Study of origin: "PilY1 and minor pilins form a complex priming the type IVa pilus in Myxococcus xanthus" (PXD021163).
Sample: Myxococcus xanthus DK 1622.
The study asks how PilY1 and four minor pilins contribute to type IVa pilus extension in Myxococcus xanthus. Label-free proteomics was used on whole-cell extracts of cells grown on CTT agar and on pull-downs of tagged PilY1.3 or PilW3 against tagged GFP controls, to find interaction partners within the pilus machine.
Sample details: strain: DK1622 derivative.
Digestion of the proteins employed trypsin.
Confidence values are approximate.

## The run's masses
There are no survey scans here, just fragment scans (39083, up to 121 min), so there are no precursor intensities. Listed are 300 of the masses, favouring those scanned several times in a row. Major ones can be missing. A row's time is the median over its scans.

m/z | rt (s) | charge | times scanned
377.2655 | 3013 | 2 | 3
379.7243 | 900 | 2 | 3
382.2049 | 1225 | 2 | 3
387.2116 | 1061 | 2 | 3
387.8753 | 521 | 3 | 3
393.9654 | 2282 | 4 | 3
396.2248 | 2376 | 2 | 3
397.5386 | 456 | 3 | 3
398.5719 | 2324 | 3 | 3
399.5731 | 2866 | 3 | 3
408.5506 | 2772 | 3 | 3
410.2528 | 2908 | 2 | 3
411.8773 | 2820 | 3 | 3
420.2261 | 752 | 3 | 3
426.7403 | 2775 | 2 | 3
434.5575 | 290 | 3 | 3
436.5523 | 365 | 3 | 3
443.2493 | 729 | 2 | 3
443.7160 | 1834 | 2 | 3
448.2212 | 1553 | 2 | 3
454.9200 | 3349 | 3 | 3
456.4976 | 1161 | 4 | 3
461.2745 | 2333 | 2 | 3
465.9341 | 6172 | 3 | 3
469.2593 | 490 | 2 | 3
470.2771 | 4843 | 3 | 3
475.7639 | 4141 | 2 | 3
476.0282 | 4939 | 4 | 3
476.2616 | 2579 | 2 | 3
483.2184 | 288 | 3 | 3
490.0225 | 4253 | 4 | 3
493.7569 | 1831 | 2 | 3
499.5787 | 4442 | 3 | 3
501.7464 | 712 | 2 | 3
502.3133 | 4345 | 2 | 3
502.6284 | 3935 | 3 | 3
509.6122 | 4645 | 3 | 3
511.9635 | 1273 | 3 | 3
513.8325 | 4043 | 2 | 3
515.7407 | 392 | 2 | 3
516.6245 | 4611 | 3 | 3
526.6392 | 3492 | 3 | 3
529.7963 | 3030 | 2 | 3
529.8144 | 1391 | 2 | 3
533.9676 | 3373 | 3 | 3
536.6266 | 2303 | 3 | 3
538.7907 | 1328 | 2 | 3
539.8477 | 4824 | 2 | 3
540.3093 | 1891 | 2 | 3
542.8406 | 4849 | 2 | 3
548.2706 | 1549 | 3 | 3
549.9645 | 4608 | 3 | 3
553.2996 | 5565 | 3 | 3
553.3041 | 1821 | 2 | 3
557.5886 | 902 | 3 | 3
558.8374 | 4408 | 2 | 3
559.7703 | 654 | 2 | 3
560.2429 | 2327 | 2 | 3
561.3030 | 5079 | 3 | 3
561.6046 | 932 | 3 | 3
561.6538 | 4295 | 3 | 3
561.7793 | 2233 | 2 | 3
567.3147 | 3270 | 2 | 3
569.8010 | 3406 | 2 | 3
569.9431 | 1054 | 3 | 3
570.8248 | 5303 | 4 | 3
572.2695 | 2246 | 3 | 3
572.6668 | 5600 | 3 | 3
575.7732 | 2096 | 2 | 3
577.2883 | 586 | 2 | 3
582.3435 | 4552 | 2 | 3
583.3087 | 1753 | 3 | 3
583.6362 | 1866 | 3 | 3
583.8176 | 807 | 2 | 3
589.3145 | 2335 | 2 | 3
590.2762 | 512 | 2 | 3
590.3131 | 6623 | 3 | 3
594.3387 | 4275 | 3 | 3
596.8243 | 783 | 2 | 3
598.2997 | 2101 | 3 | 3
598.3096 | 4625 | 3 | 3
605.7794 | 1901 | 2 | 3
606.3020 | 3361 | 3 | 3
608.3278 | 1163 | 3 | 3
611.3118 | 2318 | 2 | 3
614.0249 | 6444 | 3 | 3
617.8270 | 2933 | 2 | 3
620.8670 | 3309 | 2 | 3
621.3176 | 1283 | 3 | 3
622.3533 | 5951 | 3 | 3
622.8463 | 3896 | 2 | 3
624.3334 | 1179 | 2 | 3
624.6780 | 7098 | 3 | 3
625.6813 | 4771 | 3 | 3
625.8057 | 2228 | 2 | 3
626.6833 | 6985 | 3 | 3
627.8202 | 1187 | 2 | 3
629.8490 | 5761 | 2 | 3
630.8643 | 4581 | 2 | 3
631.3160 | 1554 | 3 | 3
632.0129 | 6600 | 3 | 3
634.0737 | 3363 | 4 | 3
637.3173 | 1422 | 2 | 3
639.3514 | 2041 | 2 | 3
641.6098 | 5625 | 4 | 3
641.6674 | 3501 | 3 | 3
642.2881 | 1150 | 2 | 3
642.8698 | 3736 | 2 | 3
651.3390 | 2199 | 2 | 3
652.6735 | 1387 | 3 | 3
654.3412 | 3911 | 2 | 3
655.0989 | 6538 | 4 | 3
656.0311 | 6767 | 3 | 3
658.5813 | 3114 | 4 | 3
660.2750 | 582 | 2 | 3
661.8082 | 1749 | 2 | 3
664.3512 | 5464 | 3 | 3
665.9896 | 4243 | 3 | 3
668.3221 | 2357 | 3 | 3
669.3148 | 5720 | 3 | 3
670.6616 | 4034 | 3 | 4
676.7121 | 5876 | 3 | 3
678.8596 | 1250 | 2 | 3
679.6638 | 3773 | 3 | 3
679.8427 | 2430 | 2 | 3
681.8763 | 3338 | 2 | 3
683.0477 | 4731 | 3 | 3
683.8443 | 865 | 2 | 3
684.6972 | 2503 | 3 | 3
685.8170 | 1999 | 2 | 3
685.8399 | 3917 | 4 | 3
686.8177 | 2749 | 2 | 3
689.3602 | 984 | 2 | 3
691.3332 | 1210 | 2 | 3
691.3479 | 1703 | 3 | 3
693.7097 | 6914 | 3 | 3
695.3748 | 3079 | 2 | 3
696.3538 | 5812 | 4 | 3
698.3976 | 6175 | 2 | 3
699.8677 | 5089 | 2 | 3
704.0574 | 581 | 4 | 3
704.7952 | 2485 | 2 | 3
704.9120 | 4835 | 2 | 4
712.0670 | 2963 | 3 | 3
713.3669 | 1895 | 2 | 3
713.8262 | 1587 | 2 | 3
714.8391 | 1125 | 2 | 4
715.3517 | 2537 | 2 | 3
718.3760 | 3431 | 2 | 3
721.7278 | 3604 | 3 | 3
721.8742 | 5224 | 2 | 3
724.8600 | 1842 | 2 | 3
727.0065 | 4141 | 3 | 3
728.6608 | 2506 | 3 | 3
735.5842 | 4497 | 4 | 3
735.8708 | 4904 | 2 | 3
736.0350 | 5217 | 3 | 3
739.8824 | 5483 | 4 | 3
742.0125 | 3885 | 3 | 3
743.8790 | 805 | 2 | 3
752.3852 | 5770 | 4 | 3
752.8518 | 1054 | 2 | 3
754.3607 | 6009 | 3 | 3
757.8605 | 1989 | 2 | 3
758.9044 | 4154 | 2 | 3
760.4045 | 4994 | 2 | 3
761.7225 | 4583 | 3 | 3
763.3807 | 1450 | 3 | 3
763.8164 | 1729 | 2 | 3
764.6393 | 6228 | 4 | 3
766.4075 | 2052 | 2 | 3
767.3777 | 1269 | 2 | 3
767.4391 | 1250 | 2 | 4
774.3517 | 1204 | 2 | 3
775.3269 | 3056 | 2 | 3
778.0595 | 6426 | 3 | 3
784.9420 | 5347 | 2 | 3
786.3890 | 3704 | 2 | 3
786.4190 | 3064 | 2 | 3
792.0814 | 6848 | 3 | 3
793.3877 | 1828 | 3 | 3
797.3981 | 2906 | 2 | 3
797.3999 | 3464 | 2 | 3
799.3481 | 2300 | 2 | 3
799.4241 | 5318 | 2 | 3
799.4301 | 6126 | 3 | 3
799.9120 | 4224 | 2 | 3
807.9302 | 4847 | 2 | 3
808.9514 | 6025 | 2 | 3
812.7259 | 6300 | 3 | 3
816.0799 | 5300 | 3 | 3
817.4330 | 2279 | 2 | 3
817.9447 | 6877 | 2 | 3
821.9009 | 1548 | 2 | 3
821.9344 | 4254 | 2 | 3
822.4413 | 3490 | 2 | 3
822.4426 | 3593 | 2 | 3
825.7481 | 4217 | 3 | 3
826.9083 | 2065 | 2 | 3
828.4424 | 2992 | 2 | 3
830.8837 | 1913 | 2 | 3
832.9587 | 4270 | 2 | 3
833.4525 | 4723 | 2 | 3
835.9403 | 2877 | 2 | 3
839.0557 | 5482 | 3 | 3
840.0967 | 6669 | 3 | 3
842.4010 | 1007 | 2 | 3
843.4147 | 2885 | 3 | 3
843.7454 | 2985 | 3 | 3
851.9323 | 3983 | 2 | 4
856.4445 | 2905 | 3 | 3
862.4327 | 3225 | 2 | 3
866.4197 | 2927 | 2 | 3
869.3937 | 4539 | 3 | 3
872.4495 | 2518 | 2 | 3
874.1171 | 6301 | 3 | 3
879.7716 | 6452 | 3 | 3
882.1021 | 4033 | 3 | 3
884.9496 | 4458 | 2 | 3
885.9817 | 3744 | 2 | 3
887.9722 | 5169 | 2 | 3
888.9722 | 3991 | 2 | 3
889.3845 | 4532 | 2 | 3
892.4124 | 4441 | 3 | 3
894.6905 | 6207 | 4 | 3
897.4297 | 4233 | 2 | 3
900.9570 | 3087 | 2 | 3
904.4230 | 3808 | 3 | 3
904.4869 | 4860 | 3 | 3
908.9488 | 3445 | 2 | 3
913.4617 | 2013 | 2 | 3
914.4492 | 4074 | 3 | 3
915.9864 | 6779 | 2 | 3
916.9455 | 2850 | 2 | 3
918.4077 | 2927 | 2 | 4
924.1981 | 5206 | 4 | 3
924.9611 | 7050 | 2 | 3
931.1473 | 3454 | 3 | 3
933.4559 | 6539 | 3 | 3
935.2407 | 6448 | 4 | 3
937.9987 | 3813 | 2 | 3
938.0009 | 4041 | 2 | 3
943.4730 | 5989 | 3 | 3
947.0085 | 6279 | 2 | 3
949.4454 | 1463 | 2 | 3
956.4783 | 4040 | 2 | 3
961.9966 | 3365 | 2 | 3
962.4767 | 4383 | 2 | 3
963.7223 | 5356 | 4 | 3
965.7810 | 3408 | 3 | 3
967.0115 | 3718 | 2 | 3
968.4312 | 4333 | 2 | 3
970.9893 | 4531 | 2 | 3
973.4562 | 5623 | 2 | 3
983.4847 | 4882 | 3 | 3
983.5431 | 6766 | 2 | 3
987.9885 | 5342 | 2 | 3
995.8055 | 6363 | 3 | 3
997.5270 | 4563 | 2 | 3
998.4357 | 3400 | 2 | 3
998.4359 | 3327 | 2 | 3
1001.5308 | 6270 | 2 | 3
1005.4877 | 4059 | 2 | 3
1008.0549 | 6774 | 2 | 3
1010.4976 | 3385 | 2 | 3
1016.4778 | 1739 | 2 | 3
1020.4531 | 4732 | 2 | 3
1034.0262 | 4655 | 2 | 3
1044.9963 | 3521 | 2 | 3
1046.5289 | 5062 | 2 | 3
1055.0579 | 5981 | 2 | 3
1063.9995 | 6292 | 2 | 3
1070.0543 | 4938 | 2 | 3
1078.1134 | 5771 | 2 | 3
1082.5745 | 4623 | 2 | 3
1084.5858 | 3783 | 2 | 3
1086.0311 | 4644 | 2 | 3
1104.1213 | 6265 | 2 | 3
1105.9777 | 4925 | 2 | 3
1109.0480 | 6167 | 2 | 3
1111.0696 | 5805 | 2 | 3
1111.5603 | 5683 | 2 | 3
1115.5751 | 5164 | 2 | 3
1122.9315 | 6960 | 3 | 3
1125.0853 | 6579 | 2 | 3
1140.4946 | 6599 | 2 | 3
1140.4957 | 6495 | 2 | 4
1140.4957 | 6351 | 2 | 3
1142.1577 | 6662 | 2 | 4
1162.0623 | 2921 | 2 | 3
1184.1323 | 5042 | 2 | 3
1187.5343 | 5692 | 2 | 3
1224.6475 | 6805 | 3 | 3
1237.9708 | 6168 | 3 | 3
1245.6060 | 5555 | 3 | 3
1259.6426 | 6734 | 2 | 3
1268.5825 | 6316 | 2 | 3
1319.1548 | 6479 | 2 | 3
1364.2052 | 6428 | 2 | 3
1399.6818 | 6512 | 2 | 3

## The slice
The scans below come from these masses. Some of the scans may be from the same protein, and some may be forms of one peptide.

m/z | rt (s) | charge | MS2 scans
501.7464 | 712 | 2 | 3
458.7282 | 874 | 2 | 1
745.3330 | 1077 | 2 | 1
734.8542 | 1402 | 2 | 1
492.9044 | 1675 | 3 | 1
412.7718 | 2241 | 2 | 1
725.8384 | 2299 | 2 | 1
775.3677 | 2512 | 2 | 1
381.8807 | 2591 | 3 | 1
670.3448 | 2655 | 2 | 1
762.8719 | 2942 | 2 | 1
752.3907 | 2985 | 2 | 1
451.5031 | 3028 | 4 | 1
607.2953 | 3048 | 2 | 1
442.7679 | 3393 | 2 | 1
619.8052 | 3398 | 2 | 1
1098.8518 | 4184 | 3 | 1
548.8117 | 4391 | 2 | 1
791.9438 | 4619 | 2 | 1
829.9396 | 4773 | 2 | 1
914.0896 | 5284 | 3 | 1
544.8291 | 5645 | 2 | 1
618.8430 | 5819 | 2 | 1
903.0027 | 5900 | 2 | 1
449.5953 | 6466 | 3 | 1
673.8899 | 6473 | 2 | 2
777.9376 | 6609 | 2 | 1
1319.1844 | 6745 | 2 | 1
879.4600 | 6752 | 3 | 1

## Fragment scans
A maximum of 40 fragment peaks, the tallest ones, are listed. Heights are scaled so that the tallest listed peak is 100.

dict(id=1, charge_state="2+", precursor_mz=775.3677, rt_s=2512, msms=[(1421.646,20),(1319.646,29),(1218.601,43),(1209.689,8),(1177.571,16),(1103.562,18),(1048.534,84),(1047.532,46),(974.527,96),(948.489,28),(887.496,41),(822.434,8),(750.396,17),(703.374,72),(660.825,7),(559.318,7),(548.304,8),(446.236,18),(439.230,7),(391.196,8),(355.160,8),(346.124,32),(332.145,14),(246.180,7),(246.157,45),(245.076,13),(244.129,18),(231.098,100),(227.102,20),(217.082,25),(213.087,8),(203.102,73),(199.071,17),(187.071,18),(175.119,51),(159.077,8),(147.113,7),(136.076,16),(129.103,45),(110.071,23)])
Peptide: KDEEPEAPYMLAR at M+1
Confidence: likely
Other candidates: none found
Ion assignments:
mz,ion
175.119,y1
246.157,y2
750.396,y6
1047.532,y9
244.129,b2
227.102,b2-NH3
355.160,b3-H2O
136.076,imm(Y)
1048.534,y9 13C

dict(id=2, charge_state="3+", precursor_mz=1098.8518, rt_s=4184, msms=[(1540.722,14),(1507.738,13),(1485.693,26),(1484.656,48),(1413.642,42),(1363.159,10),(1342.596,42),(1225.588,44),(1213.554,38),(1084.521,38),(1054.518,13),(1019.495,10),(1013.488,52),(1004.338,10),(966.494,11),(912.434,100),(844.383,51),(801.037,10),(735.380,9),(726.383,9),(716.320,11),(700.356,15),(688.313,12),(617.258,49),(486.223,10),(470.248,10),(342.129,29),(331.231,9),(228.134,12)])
Peptide: VGAPEDFQPLDSPAATNVAAEEATPDMVSHAR at M+1
Confidence: very likely
Other candidates: none found
Ion assignments:
mz,ion
470.248,y4
700.356,y6
912.434,y8
1013.488,y9
1084.521,y10
1213.554,y11
1342.596,y12
1413.642,y13
1484.656,y14
1019.495,y20(2+)
1225.588,y24(2+)
1363.159,y26(2+)
228.134,b3
716.320,b7
844.383,b8
1054.518,b10
342.129,int. PED
617.258,int. PEDFQ

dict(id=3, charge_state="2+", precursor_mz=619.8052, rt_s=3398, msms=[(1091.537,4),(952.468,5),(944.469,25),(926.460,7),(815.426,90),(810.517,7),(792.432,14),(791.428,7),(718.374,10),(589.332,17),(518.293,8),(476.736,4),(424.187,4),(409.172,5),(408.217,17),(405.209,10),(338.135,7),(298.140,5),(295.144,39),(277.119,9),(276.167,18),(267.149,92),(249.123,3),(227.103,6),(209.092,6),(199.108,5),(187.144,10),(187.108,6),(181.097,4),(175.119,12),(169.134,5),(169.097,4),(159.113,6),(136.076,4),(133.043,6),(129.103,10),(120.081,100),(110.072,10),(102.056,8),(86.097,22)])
Peptide: FFEPEALETR
Confidence: near certain
Other candidates: none found
Ion assignments:
mz,ion
175.119,y1
276.167,y2
405.209,y3
518.293,y4
589.332,y5
718.374,y6
815.426,y7
408.217,y7(2+)
944.469,y8
1091.537,y9
295.144,b2
424.187,b3
926.460,y8-H2O
267.149,a2
199.108,int. EP-CO
209.092,int. EP-H2O
227.103,int. EP
249.123,int. FE-CO
277.119,int. FE
298.140,int. PEA
86.097,imm(L/I)
102.056,imm(E)
120.081,imm(F)

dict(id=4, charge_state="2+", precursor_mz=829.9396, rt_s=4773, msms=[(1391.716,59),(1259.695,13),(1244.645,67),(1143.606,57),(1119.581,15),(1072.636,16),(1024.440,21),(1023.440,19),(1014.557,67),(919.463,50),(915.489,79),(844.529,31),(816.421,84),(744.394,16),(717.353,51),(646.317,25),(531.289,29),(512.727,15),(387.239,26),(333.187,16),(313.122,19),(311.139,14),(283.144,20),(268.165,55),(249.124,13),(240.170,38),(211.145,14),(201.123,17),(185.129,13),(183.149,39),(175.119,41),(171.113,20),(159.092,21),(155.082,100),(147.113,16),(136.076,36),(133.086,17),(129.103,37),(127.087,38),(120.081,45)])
Peptide: GPIFTEVVVADEINR
Confidence: near certain
Other candidates: none found
Ion assignments:
mz,ion
175.119,y1
531.289,y4
646.317,y5
717.353,y6
816.421,y7
915.489,y8
1014.557,y9
1143.606,y10
1244.645,y11
1391.716,y12
155.082,b2
268.165,b3
744.394,b7
127.087,a2
240.170,a3
171.113,int. VA
183.149,int. PI-CO
211.145,int. PI
249.124,int. FT
120.081,imm(F)

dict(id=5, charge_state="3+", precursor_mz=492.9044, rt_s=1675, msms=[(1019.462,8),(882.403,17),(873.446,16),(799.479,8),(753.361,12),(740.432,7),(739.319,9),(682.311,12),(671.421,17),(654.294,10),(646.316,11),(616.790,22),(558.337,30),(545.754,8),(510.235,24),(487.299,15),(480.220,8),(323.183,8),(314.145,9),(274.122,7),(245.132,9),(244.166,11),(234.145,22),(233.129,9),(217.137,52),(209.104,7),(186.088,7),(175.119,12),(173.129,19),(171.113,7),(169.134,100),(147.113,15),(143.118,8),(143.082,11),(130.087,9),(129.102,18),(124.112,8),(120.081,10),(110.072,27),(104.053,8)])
Peptide: LMAAAHEVC[+57.0215]PYSK
Confidence: near certain
Other candidates: none found
Ion assignments:
mz,ion
147.113,y1
234.145,y2
654.294,y5
753.361,y6
882.403,y7
1019.462,y8
510.235,y8(2+)
545.754,y9(2+)
616.790,y11(2+)
682.311,y12(2+)
245.132,b2
129.102,y1-H2O
130.087,y1-NH3
217.137,a2
143.082,int. AA
209.104,int. AH
274.122,int. MAA
104.053,imm(M)
110.072,imm(H)

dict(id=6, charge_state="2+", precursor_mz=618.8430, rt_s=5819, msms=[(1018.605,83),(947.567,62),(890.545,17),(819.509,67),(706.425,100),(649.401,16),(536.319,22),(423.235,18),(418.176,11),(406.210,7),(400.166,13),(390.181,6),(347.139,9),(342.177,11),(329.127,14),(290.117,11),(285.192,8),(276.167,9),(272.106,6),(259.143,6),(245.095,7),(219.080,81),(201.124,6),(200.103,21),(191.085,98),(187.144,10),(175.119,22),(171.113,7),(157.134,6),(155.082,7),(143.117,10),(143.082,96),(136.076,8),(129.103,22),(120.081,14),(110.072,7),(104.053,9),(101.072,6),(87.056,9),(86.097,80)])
Peptide: SMAGALGLLFTR
Confidence: near certain
Other candidates: none found
Ion assignments:
mz,ion
175.119,y1
276.167,y2
423.235,y3
536.319,y4
649.401,y5
706.425,y6
819.509,y7
890.545,y8
947.567,y9
1018.605,y10
219.080,b2
290.117,b3
347.139,b4
418.176,b5
259.143,y2-NH3
406.210,y3-NH3
272.106,b3-H2O
329.127,b4-H2O
400.166,b5-H2O
191.085,a2
390.181,a5
143.117,int. LG-CO
171.113,int. LG
200.103,int. AGA
86.097,imm(L/I)
104.053,imm(M)
120.081,imm(F)

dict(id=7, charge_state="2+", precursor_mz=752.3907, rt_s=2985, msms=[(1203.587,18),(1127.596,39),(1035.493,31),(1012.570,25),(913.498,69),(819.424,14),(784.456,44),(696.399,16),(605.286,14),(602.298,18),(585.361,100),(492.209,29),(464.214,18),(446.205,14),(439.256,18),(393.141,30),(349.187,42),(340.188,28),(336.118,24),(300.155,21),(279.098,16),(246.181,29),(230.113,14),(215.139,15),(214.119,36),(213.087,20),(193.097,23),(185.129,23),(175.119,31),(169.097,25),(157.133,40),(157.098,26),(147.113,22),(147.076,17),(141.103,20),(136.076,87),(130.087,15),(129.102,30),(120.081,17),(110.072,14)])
Peptide: VGGYDVEAQPLEVK
Confidence: near certain
Other candidates: none found
Ion assignments:
mz,ion
147.113,y1
246.181,y2
585.361,y5
784.456,y7
913.498,y8
1012.570,y9
1127.596,y10
157.098,b2
214.119,b3
492.209,b5
130.087,y1-NH3
696.399,y6-NH3
129.102,a2
464.214,a5
279.098,int. YD
300.155,int. VEA
336.118,int. GYD
340.188,int. PLE
393.141,int. GGYD
439.256,int. PLEV
136.076,imm(Y)

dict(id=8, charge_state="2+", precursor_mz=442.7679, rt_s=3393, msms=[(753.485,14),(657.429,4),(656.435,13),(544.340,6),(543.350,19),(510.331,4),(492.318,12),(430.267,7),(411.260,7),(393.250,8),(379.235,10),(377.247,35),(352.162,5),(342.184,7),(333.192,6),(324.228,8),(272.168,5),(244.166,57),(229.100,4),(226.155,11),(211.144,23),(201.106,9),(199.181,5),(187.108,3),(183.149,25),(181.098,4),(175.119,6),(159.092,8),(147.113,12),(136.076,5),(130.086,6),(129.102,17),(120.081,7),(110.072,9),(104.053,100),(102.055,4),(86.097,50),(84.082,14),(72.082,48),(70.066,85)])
Peptide: MPLLSVPK
Confidence: near certain
Other candidates: none found
Ion assignments:
mz,ion
147.113,y1
244.166,y2
430.267,y4
543.350,y5
656.435,y6
753.485,y7
377.247,y7(2+)
229.100,b2
342.184,b3
129.102,y1-H2O
130.086,y1-NH3
226.155,y2-H2O
201.106,a2
183.149,int. PL-CO
187.108,int. SV
211.144,int. PL
324.228,int. PLL
411.260,int. PLLS
510.331,int. PLLSV
70.066,imm(P)
72.082,imm(V)
84.082,imm(K-NH3)
86.097,imm(L/I)
104.053,imm(M)

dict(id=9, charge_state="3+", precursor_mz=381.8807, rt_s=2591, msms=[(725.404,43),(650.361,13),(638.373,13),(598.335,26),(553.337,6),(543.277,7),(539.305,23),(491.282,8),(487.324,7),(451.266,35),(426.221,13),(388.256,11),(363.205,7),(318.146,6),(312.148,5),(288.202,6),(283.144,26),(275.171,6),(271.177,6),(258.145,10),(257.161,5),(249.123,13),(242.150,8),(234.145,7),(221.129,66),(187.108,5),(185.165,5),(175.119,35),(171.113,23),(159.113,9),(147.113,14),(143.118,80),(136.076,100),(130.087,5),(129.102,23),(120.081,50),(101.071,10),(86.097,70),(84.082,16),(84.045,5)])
Peptide: AVTFSVLNHR
Confidence: near certain
Other candidates: none found
Ion assignments:
mz,ion
175.119,y1
426.221,y3
539.305,y4
638.373,y5
725.404,y6
363.205,y6(2+)
171.113,b2
143.118,a2
159.113,int. SV-CO
187.108,int. SV
221.129,int. TF-CO
249.123,int. TF
86.097,imm(L/I)
120.081,imm(F)

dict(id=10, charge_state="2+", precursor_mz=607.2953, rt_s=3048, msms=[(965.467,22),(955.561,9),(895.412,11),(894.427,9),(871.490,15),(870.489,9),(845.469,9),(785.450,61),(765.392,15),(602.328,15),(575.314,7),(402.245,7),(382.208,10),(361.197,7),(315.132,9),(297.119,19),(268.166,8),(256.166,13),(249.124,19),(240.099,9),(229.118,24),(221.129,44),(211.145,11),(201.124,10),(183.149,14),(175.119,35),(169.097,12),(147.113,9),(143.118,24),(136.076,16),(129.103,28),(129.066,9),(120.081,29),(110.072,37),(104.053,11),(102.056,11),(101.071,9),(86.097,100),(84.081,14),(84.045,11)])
Peptide: TFAEYAEGLGR
Confidence: near certain
Other candidates: none found
Ion assignments:
mz,ion
175.119,y1
402.245,y4
602.328,y6
765.392,y7
894.427,y8
965.467,y9
249.124,b2
221.129,a2
84.045,imm(E-H2O)
86.097,imm(L/I)
102.056,imm(E)
120.081,imm(F)
136.076,imm(Y)

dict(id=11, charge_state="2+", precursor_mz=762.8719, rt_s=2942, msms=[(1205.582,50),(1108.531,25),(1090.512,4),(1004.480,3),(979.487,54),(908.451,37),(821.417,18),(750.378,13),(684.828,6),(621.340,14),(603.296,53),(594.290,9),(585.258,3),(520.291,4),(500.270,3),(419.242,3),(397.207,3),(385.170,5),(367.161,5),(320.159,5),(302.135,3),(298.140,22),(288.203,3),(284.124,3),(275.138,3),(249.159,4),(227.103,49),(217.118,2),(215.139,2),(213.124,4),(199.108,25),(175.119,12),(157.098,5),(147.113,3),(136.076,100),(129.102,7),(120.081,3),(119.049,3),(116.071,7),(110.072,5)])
Peptide: VGYPEASAETTMLR
Confidence: near certain
Other candidates: none found
Ion assignments:
mz,ion
175.119,y1
288.203,y2
419.242,y3
520.291,y4
621.340,y5
750.378,y6
821.417,y7
908.451,y8
979.487,y9
1108.531,y10
1205.582,y11
603.296,y11(2+)
684.828,y12(2+)
157.098,b2
320.159,b3
1090.512,y10-H2O
594.290,y11-H2O(2+)
129.102,a2
199.108,int. PE-CO
227.103,int. PE
284.124,int. AET-H2O
298.140,int. PEA
302.135,int. AET
385.170,int. PEAS
136.076,imm(Y)

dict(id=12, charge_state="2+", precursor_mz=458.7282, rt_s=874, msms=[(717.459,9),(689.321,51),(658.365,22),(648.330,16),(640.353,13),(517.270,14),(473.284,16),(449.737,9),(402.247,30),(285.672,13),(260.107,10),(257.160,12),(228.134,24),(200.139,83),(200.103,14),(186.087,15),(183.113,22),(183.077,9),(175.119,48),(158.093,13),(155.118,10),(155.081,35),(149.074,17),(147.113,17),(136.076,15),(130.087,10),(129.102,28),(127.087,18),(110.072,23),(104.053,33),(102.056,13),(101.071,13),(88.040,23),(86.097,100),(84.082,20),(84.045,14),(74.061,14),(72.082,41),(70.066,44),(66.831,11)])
Peptide: NLGN[+0.9840]DAGVR
Confidence: near certain
Other candidates: none found
Ion assignments:
mz,ion
175.119,y1
402.247,y4
517.270,y5
689.321,y7
228.134,b2
158.093,y1-NH3
200.139,a2
257.160,a3
72.082,imm(V)
86.097,imm(L/I)
88.040,imm(D)

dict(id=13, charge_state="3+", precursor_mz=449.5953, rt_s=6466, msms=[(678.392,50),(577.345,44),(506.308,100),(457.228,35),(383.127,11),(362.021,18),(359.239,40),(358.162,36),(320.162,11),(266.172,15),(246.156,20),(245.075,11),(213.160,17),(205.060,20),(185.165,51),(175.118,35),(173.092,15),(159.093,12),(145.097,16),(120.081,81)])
Peptide: VLEDLVTAFLAR
Confidence: near certain
Other candidates: none found
Ion assignments:
mz,ion
175.118,y1
246.156,y2
359.239,y3
506.308,y4
577.345,y5
678.392,y6
213.160,b2
457.228,b4
185.165,a2
145.097,int. TA-CO
173.092,int. TA
245.075,int. ED
320.162,int. TAF
358.162,int. LED
120.081,imm(F)

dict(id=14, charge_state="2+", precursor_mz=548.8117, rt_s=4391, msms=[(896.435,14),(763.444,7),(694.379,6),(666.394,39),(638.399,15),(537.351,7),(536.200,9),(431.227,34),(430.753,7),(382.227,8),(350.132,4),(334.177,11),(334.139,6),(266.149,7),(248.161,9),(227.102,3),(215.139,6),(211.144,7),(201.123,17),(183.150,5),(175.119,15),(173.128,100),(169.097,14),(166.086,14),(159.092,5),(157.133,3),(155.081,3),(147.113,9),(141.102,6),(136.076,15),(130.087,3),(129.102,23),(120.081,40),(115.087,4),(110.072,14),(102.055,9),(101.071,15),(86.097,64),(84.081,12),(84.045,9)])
Peptide: GRLPLEPPAF
Confidence: near certain
Other candidates: none found
Ion assignments:
mz,ion
166.086,y1
334.177,y3
431.227,y4
537.351,b5
666.394,b6
763.444,b7
382.227,b7(2+)
430.753,b8(2+)
638.399,a6
266.149,int. PPA
84.045,imm(E-H2O)
86.097,imm(L/I)
102.055,imm(E)
120.081,imm(F)

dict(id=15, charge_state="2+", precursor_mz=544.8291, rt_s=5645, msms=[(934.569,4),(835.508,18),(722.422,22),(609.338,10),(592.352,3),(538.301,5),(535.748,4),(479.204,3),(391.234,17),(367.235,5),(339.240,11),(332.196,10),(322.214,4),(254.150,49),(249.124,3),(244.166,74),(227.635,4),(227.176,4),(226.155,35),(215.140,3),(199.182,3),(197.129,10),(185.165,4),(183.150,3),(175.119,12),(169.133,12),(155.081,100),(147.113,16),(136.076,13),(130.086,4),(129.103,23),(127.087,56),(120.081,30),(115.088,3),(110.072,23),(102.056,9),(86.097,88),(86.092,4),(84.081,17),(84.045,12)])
Peptide: GPVILAFFPK
Confidence: near certain
Other candidates: none found
Ion assignments:
mz,ion
147.113,y1
244.166,y2
391.234,y3
538.301,y4
609.338,y5
722.422,y6
835.508,y7
934.569,y8
155.081,b2
254.150,b3
367.235,b4
129.103,y1-H2O
130.086,y1-NH3
127.087,a2
226.155,a3
339.240,a4
169.133,int. PV-CO
197.129,int. PV
199.182,int. IL-CO
227.176,int. IL
332.196,int. LAF
84.081,imm(K-NH3)
86.097,imm(L/I)
120.081,imm(F)

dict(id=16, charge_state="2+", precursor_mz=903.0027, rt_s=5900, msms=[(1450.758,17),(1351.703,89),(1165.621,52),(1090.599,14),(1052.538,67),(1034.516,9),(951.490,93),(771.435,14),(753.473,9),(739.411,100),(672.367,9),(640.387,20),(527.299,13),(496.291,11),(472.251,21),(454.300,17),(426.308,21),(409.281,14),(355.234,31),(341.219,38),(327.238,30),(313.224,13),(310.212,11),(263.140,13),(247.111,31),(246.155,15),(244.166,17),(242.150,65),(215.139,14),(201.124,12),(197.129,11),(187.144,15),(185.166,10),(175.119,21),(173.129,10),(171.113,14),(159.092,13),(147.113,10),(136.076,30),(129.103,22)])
Peptide: LGALVWLTPDGPLPEAR
Confidence: near certain
Other candidates: none found
Ion assignments:
mz,ion
175.119,y1
246.155,y2
472.251,y4
739.411,y7
951.490,y9
1052.538,y10
1165.621,y11
1351.703,y12
1450.758,y13
171.113,b2
242.150,b3
355.234,b4
454.300,b5
640.387,b6
753.473,b7
327.238,a4
426.308,a5
187.144,int. LT-CO
197.129,int. LT-H2O
215.139,int. LT
341.219,int. GALV
159.092,imm(W)

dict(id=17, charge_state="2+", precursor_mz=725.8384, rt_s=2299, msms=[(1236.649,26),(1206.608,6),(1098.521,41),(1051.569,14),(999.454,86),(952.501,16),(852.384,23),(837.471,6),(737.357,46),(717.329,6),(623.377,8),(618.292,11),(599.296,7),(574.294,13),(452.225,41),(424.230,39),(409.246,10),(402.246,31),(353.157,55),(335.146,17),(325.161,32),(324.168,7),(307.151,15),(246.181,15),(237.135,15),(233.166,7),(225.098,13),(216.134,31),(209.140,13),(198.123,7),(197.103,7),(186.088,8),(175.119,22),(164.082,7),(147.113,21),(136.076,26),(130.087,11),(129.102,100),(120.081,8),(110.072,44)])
Peptide: no confident match

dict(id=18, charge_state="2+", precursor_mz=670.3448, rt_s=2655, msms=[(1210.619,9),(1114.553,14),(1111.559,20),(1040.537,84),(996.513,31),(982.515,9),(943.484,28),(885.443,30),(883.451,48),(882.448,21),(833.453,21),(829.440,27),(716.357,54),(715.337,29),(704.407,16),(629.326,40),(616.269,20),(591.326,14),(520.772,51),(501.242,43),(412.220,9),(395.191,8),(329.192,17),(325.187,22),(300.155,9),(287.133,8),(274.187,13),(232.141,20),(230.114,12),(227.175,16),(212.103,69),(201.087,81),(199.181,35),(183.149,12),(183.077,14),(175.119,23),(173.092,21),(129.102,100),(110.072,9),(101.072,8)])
Peptide: EAVPNISPEEVR
Confidence: near certain
Other candidates: none found
Ion assignments:
mz,ion
175.119,y1
274.187,y2
629.326,y5
716.357,y6
829.440,y7
943.484,y8
1040.537,y9
520.772,y9(2+)
201.087,b2
300.155,b3
183.077,b2-H2O
173.092,a2
212.103,int. PN
325.187,int. PNI
412.220,int. PNIS

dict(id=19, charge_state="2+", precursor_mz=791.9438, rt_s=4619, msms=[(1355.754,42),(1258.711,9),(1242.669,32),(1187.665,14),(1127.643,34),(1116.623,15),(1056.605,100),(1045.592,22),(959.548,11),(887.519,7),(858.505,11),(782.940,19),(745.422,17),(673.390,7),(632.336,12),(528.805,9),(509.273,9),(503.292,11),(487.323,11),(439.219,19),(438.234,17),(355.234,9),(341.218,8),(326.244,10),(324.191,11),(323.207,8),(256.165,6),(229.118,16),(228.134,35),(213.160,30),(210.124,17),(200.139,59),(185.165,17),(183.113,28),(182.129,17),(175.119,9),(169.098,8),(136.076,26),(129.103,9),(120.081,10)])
Peptide: QVLDAPTLLELQSR
Confidence: near certain
Other candidates: none found
Ion assignments:
mz,ion
175.119,y1
503.292,y4
632.336,y5
745.422,y6
858.505,y7
959.548,y8
1056.605,y9
528.805,y9(2+)
1127.643,y10
1242.669,y11
1355.754,y12
228.134,b2
341.218,b3
210.124,b2-H2O
323.207,b3-H2O
324.191,b3-NH3
438.234,b4-H2O
439.219,b4-NH3
509.273,b5-H2O
200.139,a2
782.940,precursor-H2O(2+)
169.098,int. AP
229.118,int. LD
Probably mixed in: VLLAAAGTTIADGIAVK (2+), giving b2 213.160, b3 326.244, y5 487.323, y7 673.390, y9 887.519, y11 1045.592, y12 1116.623, y13 1187.665

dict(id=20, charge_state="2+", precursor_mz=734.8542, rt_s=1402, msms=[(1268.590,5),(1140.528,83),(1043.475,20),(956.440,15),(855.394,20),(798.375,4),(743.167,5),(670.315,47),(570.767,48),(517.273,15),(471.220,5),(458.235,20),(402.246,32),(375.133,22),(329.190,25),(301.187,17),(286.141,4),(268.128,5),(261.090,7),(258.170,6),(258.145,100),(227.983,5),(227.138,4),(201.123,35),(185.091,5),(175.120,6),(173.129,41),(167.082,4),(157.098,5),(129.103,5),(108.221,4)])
Peptide: SLGAPSTGQPDEGPR
Confidence: near certain
Other candidates: none found
Ion assignments:
mz,ion
175.120,y1
329.190,y3
458.235,y4
670.315,y6
798.375,y7
855.394,y8
956.440,y9
1043.475,y10
570.767,y11(2+)
1268.590,y13
201.123,b2
258.145,b3
173.129,a2
157.098,int. PS-CO
167.082,int. PS-H2O
185.091,int. PS
268.128,int. PST-H2O
286.141,int. PST
471.220,int. PSTGQ

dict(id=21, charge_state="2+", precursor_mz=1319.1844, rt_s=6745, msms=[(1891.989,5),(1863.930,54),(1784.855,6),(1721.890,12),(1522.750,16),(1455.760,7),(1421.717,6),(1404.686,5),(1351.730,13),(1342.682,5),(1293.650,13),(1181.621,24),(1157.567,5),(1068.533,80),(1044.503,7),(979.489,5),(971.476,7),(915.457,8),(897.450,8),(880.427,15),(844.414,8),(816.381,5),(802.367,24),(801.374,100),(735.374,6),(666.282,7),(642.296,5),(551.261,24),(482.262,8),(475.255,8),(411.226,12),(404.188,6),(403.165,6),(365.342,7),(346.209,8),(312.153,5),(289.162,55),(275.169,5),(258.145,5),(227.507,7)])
Peptide: TPDGGFGLAVELQGILPGIPNDEAQK at M+1
Confidence: near certain
Other candidates: none found
Ion assignments:
mz,ion
275.169,y2
346.209,y3
475.255,y4
801.374,y7
971.476,y9
1068.533,y10
1181.621,y11
1351.730,y13
1721.890,y16
1891.989,y18
816.381,b9
915.457,b10
1044.503,b11
1157.567,b12
1342.682,b14
1455.760,b15
258.145,y2-NH3
897.450,b10-H2O

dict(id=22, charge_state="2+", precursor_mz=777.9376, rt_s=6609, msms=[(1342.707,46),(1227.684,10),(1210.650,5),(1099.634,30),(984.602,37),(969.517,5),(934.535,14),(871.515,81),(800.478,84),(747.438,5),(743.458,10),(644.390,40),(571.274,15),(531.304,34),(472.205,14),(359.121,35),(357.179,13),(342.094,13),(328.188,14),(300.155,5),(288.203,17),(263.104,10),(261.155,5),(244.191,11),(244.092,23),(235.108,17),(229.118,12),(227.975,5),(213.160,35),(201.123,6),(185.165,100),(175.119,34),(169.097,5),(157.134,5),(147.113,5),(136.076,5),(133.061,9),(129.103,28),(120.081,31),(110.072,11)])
Peptide: VIDQDLAGVLGWLR
Confidence: near certain
Other candidates: none found
Ion assignments:
mz,ion
175.119,y1
288.203,y2
531.304,y4
644.390,y5
743.458,y6
800.478,y7
871.515,y8
984.602,y9
1099.634,y10
1227.684,y11
1342.707,y12
213.160,b2
328.188,b3
571.274,b5
1210.650,y11-NH3
185.165,a2
201.123,int. ID-CO
229.118,int. ID
244.092,int. DQ
300.155,int. DLA
357.179,int. IDQ
359.121,int. DQD
472.205,int. IDQD

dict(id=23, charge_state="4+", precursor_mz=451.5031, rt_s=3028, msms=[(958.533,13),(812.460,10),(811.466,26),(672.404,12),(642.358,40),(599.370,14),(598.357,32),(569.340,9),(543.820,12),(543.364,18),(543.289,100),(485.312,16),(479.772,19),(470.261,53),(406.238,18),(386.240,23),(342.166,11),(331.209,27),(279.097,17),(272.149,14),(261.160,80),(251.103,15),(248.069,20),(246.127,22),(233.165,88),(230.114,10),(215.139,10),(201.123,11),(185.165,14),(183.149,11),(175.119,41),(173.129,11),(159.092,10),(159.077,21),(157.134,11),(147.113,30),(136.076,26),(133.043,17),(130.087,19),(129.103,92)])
Peptide: KVTGVSC[+57.0215]LFGGVKPPEK
Confidence: very likely
Other candidates: none found
Ion assignments:
mz,ion
147.113,y1
470.261,y4
598.357,y5
811.466,y8
406.238,y8(2+)
958.533,y9
479.772,y9(2+)
386.240,b4
485.312,b5
129.103,y1-H2O
130.087,y1-NH3
133.043,imm(C(cam))

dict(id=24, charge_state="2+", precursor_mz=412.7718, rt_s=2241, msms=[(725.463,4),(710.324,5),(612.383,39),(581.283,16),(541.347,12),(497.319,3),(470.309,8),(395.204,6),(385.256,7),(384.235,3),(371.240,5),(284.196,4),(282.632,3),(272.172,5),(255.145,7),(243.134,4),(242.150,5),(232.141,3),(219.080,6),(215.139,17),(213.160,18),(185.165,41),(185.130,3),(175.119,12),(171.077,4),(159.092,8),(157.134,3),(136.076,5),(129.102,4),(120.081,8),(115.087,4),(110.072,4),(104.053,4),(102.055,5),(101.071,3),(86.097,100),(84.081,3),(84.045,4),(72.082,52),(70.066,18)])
Peptide: VLAAVVPR
Confidence: near certain
Other candidates: none found
Ion assignments:
mz,ion
175.119,y1
272.172,y2
371.240,y3
470.309,y4
541.347,y5
612.383,y6
725.463,y7
213.160,b2
284.196,b3
255.145,y2-NH3
185.165,a2
157.134,int. LA-CO
185.130,int. LA
242.150,int. AAV
70.066,imm(P)
72.082,imm(V)
86.097,imm(L/I)

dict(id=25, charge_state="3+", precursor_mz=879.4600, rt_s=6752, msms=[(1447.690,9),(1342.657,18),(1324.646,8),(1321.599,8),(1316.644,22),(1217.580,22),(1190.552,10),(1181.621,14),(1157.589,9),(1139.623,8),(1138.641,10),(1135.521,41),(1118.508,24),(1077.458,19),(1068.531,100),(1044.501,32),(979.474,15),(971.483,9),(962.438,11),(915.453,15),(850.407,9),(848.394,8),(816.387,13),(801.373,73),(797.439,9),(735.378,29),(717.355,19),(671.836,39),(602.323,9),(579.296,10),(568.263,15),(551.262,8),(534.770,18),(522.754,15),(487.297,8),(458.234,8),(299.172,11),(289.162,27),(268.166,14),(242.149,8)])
Peptide: TPDGGFGLAVELQGILPGIPNDEAQK
Confidence: very likely
Other candidates: none found
Ion assignments:
mz,ion
801.373,y7
971.483,y9
1068.531,y10
534.770,y10(2+)
1181.621,y11
816.387,b9
915.453,b10
1044.501,b11
1157.589,b12
1342.657,b14
1324.646,b14-H2O
242.149,int. LQ
268.166,int. LPG
299.172,int. LQG
Probably mixed in: TEKPDLILLDVMMPGMDGPTTFGR (3+), giving y7 735.378, b7 797.439, y8 850.407, y11 1135.521, b10 1138.641

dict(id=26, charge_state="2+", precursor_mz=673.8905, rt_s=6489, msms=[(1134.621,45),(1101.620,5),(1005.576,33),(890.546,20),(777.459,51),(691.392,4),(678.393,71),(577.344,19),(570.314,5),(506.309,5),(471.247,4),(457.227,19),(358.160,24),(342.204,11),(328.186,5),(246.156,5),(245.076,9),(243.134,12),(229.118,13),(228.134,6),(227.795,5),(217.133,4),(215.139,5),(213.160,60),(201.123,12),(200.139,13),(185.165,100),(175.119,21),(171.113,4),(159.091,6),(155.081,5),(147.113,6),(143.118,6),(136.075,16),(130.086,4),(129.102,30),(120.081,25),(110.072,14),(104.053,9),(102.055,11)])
Same neutral mass as scan 13, in a different charge state and at about the same time. The peaks in common include that scan's b2, b4, y1, y2, y4, y5 and y6.
Peptide: VLEDLVTAFLAR
Confidence: near certain
Other candidates: none found
Ion assignments:
mz,ion
175.119,y1
246.156,y2
506.309,y4
577.344,y5
678.393,y6
777.459,y7
890.546,y8
1005.576,y9
1134.621,y10
213.160,b2
342.204,b3
457.227,b4
570.314,b5
1101.620,b10
185.165,a2
201.123,int. VT
215.139,int. LE-CO
229.118,int. DL
243.134,int. LE
245.076,int. ED
328.186,int. DLV
358.160,int. LED
471.247,int. LEDL
102.055,imm(E)
120.081,imm(F)

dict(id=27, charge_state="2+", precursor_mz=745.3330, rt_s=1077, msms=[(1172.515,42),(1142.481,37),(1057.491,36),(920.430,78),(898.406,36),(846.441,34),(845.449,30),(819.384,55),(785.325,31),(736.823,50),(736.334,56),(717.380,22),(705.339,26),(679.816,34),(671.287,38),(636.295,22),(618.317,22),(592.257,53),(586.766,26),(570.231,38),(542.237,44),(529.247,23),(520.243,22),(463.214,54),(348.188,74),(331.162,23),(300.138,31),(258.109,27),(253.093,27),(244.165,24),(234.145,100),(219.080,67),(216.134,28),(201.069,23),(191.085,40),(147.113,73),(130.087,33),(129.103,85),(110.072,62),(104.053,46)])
Peptide: MSVDHTNIEDNSK
Confidence: near certain
Other candidates: none found
Ion assignments:
mz,ion
147.113,y1
234.145,y2
348.188,y3
463.214,y4
592.257,y5
705.339,y6
819.384,y7
920.430,y8
1057.491,y9
529.247,y9(2+)
1172.515,y10
586.766,y10(2+)
636.295,y11(2+)
679.816,y12(2+)
219.080,b2
570.231,b5
671.287,b6
785.325,b7
898.406,b8
1142.481,b10
129.103,y1-H2O
130.087,y1-NH3
216.134,y2-H2O
331.162,y3-NH3
520.243,y9-H2O(2+)
201.069,b2-H2O
300.138,b3-H2O
191.085,a2
542.237,a5
736.334,precursor-H2O(2+)
736.823,precursor-NH3(2+)
253.093,int. DH
104.053,imm(M)
110.072,imm(H)

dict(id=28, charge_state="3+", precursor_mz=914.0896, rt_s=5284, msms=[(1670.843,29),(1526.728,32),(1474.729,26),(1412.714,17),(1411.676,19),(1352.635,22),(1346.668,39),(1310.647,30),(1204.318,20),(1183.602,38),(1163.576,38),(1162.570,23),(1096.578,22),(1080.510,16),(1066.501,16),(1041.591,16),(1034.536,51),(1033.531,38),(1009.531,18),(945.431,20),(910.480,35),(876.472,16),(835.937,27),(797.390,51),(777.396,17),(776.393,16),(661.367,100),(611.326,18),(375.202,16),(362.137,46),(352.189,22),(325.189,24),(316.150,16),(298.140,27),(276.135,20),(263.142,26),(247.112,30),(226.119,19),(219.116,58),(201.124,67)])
Peptide: unassigned

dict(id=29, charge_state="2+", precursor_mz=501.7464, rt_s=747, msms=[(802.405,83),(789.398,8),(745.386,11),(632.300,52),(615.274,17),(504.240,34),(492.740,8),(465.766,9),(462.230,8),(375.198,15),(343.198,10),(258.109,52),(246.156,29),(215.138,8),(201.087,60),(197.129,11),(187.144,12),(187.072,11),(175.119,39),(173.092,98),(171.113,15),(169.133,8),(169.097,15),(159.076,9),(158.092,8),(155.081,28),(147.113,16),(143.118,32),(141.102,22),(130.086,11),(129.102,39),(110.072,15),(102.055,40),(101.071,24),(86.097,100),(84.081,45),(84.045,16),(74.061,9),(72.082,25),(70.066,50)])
Peptide: AEGLQEEAR
Confidence: near certain
Other candidates: none found
Ion assignments:
mz,ion
175.119,y1
246.156,y2
375.198,y3
504.240,y4
632.300,y5
745.386,y6
802.405,y7
201.087,b2
258.109,b3
158.092,y1-NH3
615.274,y5-NH3
173.092,a2
492.740,precursor-H2O(2+)
143.118,int. GL-CO
159.076,int. EG-CO
171.113,int. GL
187.072,int. EG
84.045,imm(E-H2O)
86.097,imm(L/I)
101.071,imm(Q)
102.055,imm(E)

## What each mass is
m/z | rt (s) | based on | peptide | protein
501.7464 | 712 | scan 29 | AEGLQEEAR | Lipoprotein (Q1DAX3)
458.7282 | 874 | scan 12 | NLGN[+0.9840]DAGVR | ohr
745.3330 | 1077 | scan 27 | MSVDHTNIEDNSK | Lipoprotein (Q1D4R4)
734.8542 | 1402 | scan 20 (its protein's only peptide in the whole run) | SLGAPSTGQPDEGPR | Sigma-54 dependent transcriptional regulator, Fis family (Q1D2C7) (rests on one peptide)
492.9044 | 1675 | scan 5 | LMAAAHEVC[+57.0215]PYSK | ohr
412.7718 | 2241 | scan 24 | VLAAVVPR | DUF3592 domain-containing protein (Q1D5K6)
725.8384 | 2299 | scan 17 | unknown | -
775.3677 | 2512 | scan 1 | KDEEPEAPYMLAR at M+1 (uncertain) | -
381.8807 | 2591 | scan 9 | AVTFSVLNHR | ATPase, AAA family (Q1D3C9)
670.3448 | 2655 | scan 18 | EAVPNISPEEVR | Uncharacterized protein (Q1DAX6)
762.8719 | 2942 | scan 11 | VGYPEASAETTMLR | ATPase, AAA family (Q1D3C9)
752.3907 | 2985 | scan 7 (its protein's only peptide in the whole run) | VGGYDVEAQPLEVK | ABC transporter, ATP-binding protein (Q1D2T8) (rests on one peptide)
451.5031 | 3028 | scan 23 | KVTGVSC[+57.0215]LFGGVKPPEK | Lipoprotein (Q1D4R4)
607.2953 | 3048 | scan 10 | TFAEYAEGLGR | DUF3592 domain-containing protein (Q1D5K6)
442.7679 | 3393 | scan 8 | MPLLSVPK | thioredoxin-dependent peroxiredoxin (Q1CYT8)
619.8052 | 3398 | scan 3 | FFEPEALETR | Lipoprotein (Q1DAX3)
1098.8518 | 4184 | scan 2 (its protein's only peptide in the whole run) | VGAPEDFQPLDSPAATNVAAEEATPDMVSHAR at M+1 | RNA polymerase sigma-70 factor, ECF subfamily (Q1D4D9) (rests on one peptide)
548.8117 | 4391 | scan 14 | GRLPLEPPAF | Uncharacterized protein (Q1DAX6)
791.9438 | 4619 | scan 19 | QVLDAPTLLELQSR | ATPase, AAA family (Q1D3C9)
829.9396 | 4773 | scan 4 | GPIFTEVVVADEINR | ATPase, AAA family (Q1D3C9)
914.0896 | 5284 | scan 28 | unknown | -
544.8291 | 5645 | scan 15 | GPVILAFFPK | thioredoxin-dependent peroxiredoxin (Q1CYT8)
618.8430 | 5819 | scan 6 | SMAGALGLLFTR | ATPase, AAA family (Q1D3C9)
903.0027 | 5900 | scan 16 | LGALVWLTPDGPLPEAR | DUF3592 domain-containing protein (Q1D5K6)
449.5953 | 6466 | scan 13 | VLEDLVTAFLAR | ATPase, AAA family (Q1D3C9)
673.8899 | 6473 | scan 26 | VLEDLVTAFLAR | ATPase, AAA family (Q1D3C9)
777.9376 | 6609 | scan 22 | VIDQDLAGVLGWLR | DUF3592 domain-containing protein (Q1D5K6)
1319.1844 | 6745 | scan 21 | TPDGGFGLAVELQGILPGIPNDEAQK at M+1 | ohr
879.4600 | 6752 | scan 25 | TPDGGFGLAVELQGILPGIPNDEAQK | ohr

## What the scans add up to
- Scans 3 and 29: 2 peptides of Lipoprotein (MXAN_1965, Q1DAX3). These scans cover residues 155-164 and 293-301 of its 301 residues.
- Scans 4, 6, 9, 11, 13, 19 and 26: 6 peptides of ATPase, AAA family (MXAN_4678, Q1D3C9). These scans cover residues 24-35, 54-65, 95-109, 171-184, 198-211 and 273-282 of its 311 residues.
- Scans 5, 12, 21 and 25: 3 peptides of Organic hydroperoxide resistance protein (ohr, Q1DEK0). These scans cover residues 77-85 and 93-131 of its 145 residues.
- Scans 8 and 15: 2 peptides of thioredoxin-dependent peroxiredoxin (MXAN_6310, Q1CYT8). These scans cover residues 44-53 and 120-127 of its 176 residues.
- Scans 10, 16, 22 and 24: 4 peptides of DUF3592 domain-containing protein (MXAN_3887, Q1D5K6). These scans cover residues 102-112, 176-192, 227-234 and 241-254 of its 254 residues.
- Scans 14 and 18: 2 peptides of Uncharacterized protein (MXAN_1962, Q1DAX6). These scans cover residues 46-57 and 94-103 of its 103 residues.
- Scans 23 and 27: 2 peptides of Lipoprotein (MXAN_4184, Q1D4R4). These scans cover residues 99-115 and 138-150 of its 158 residues.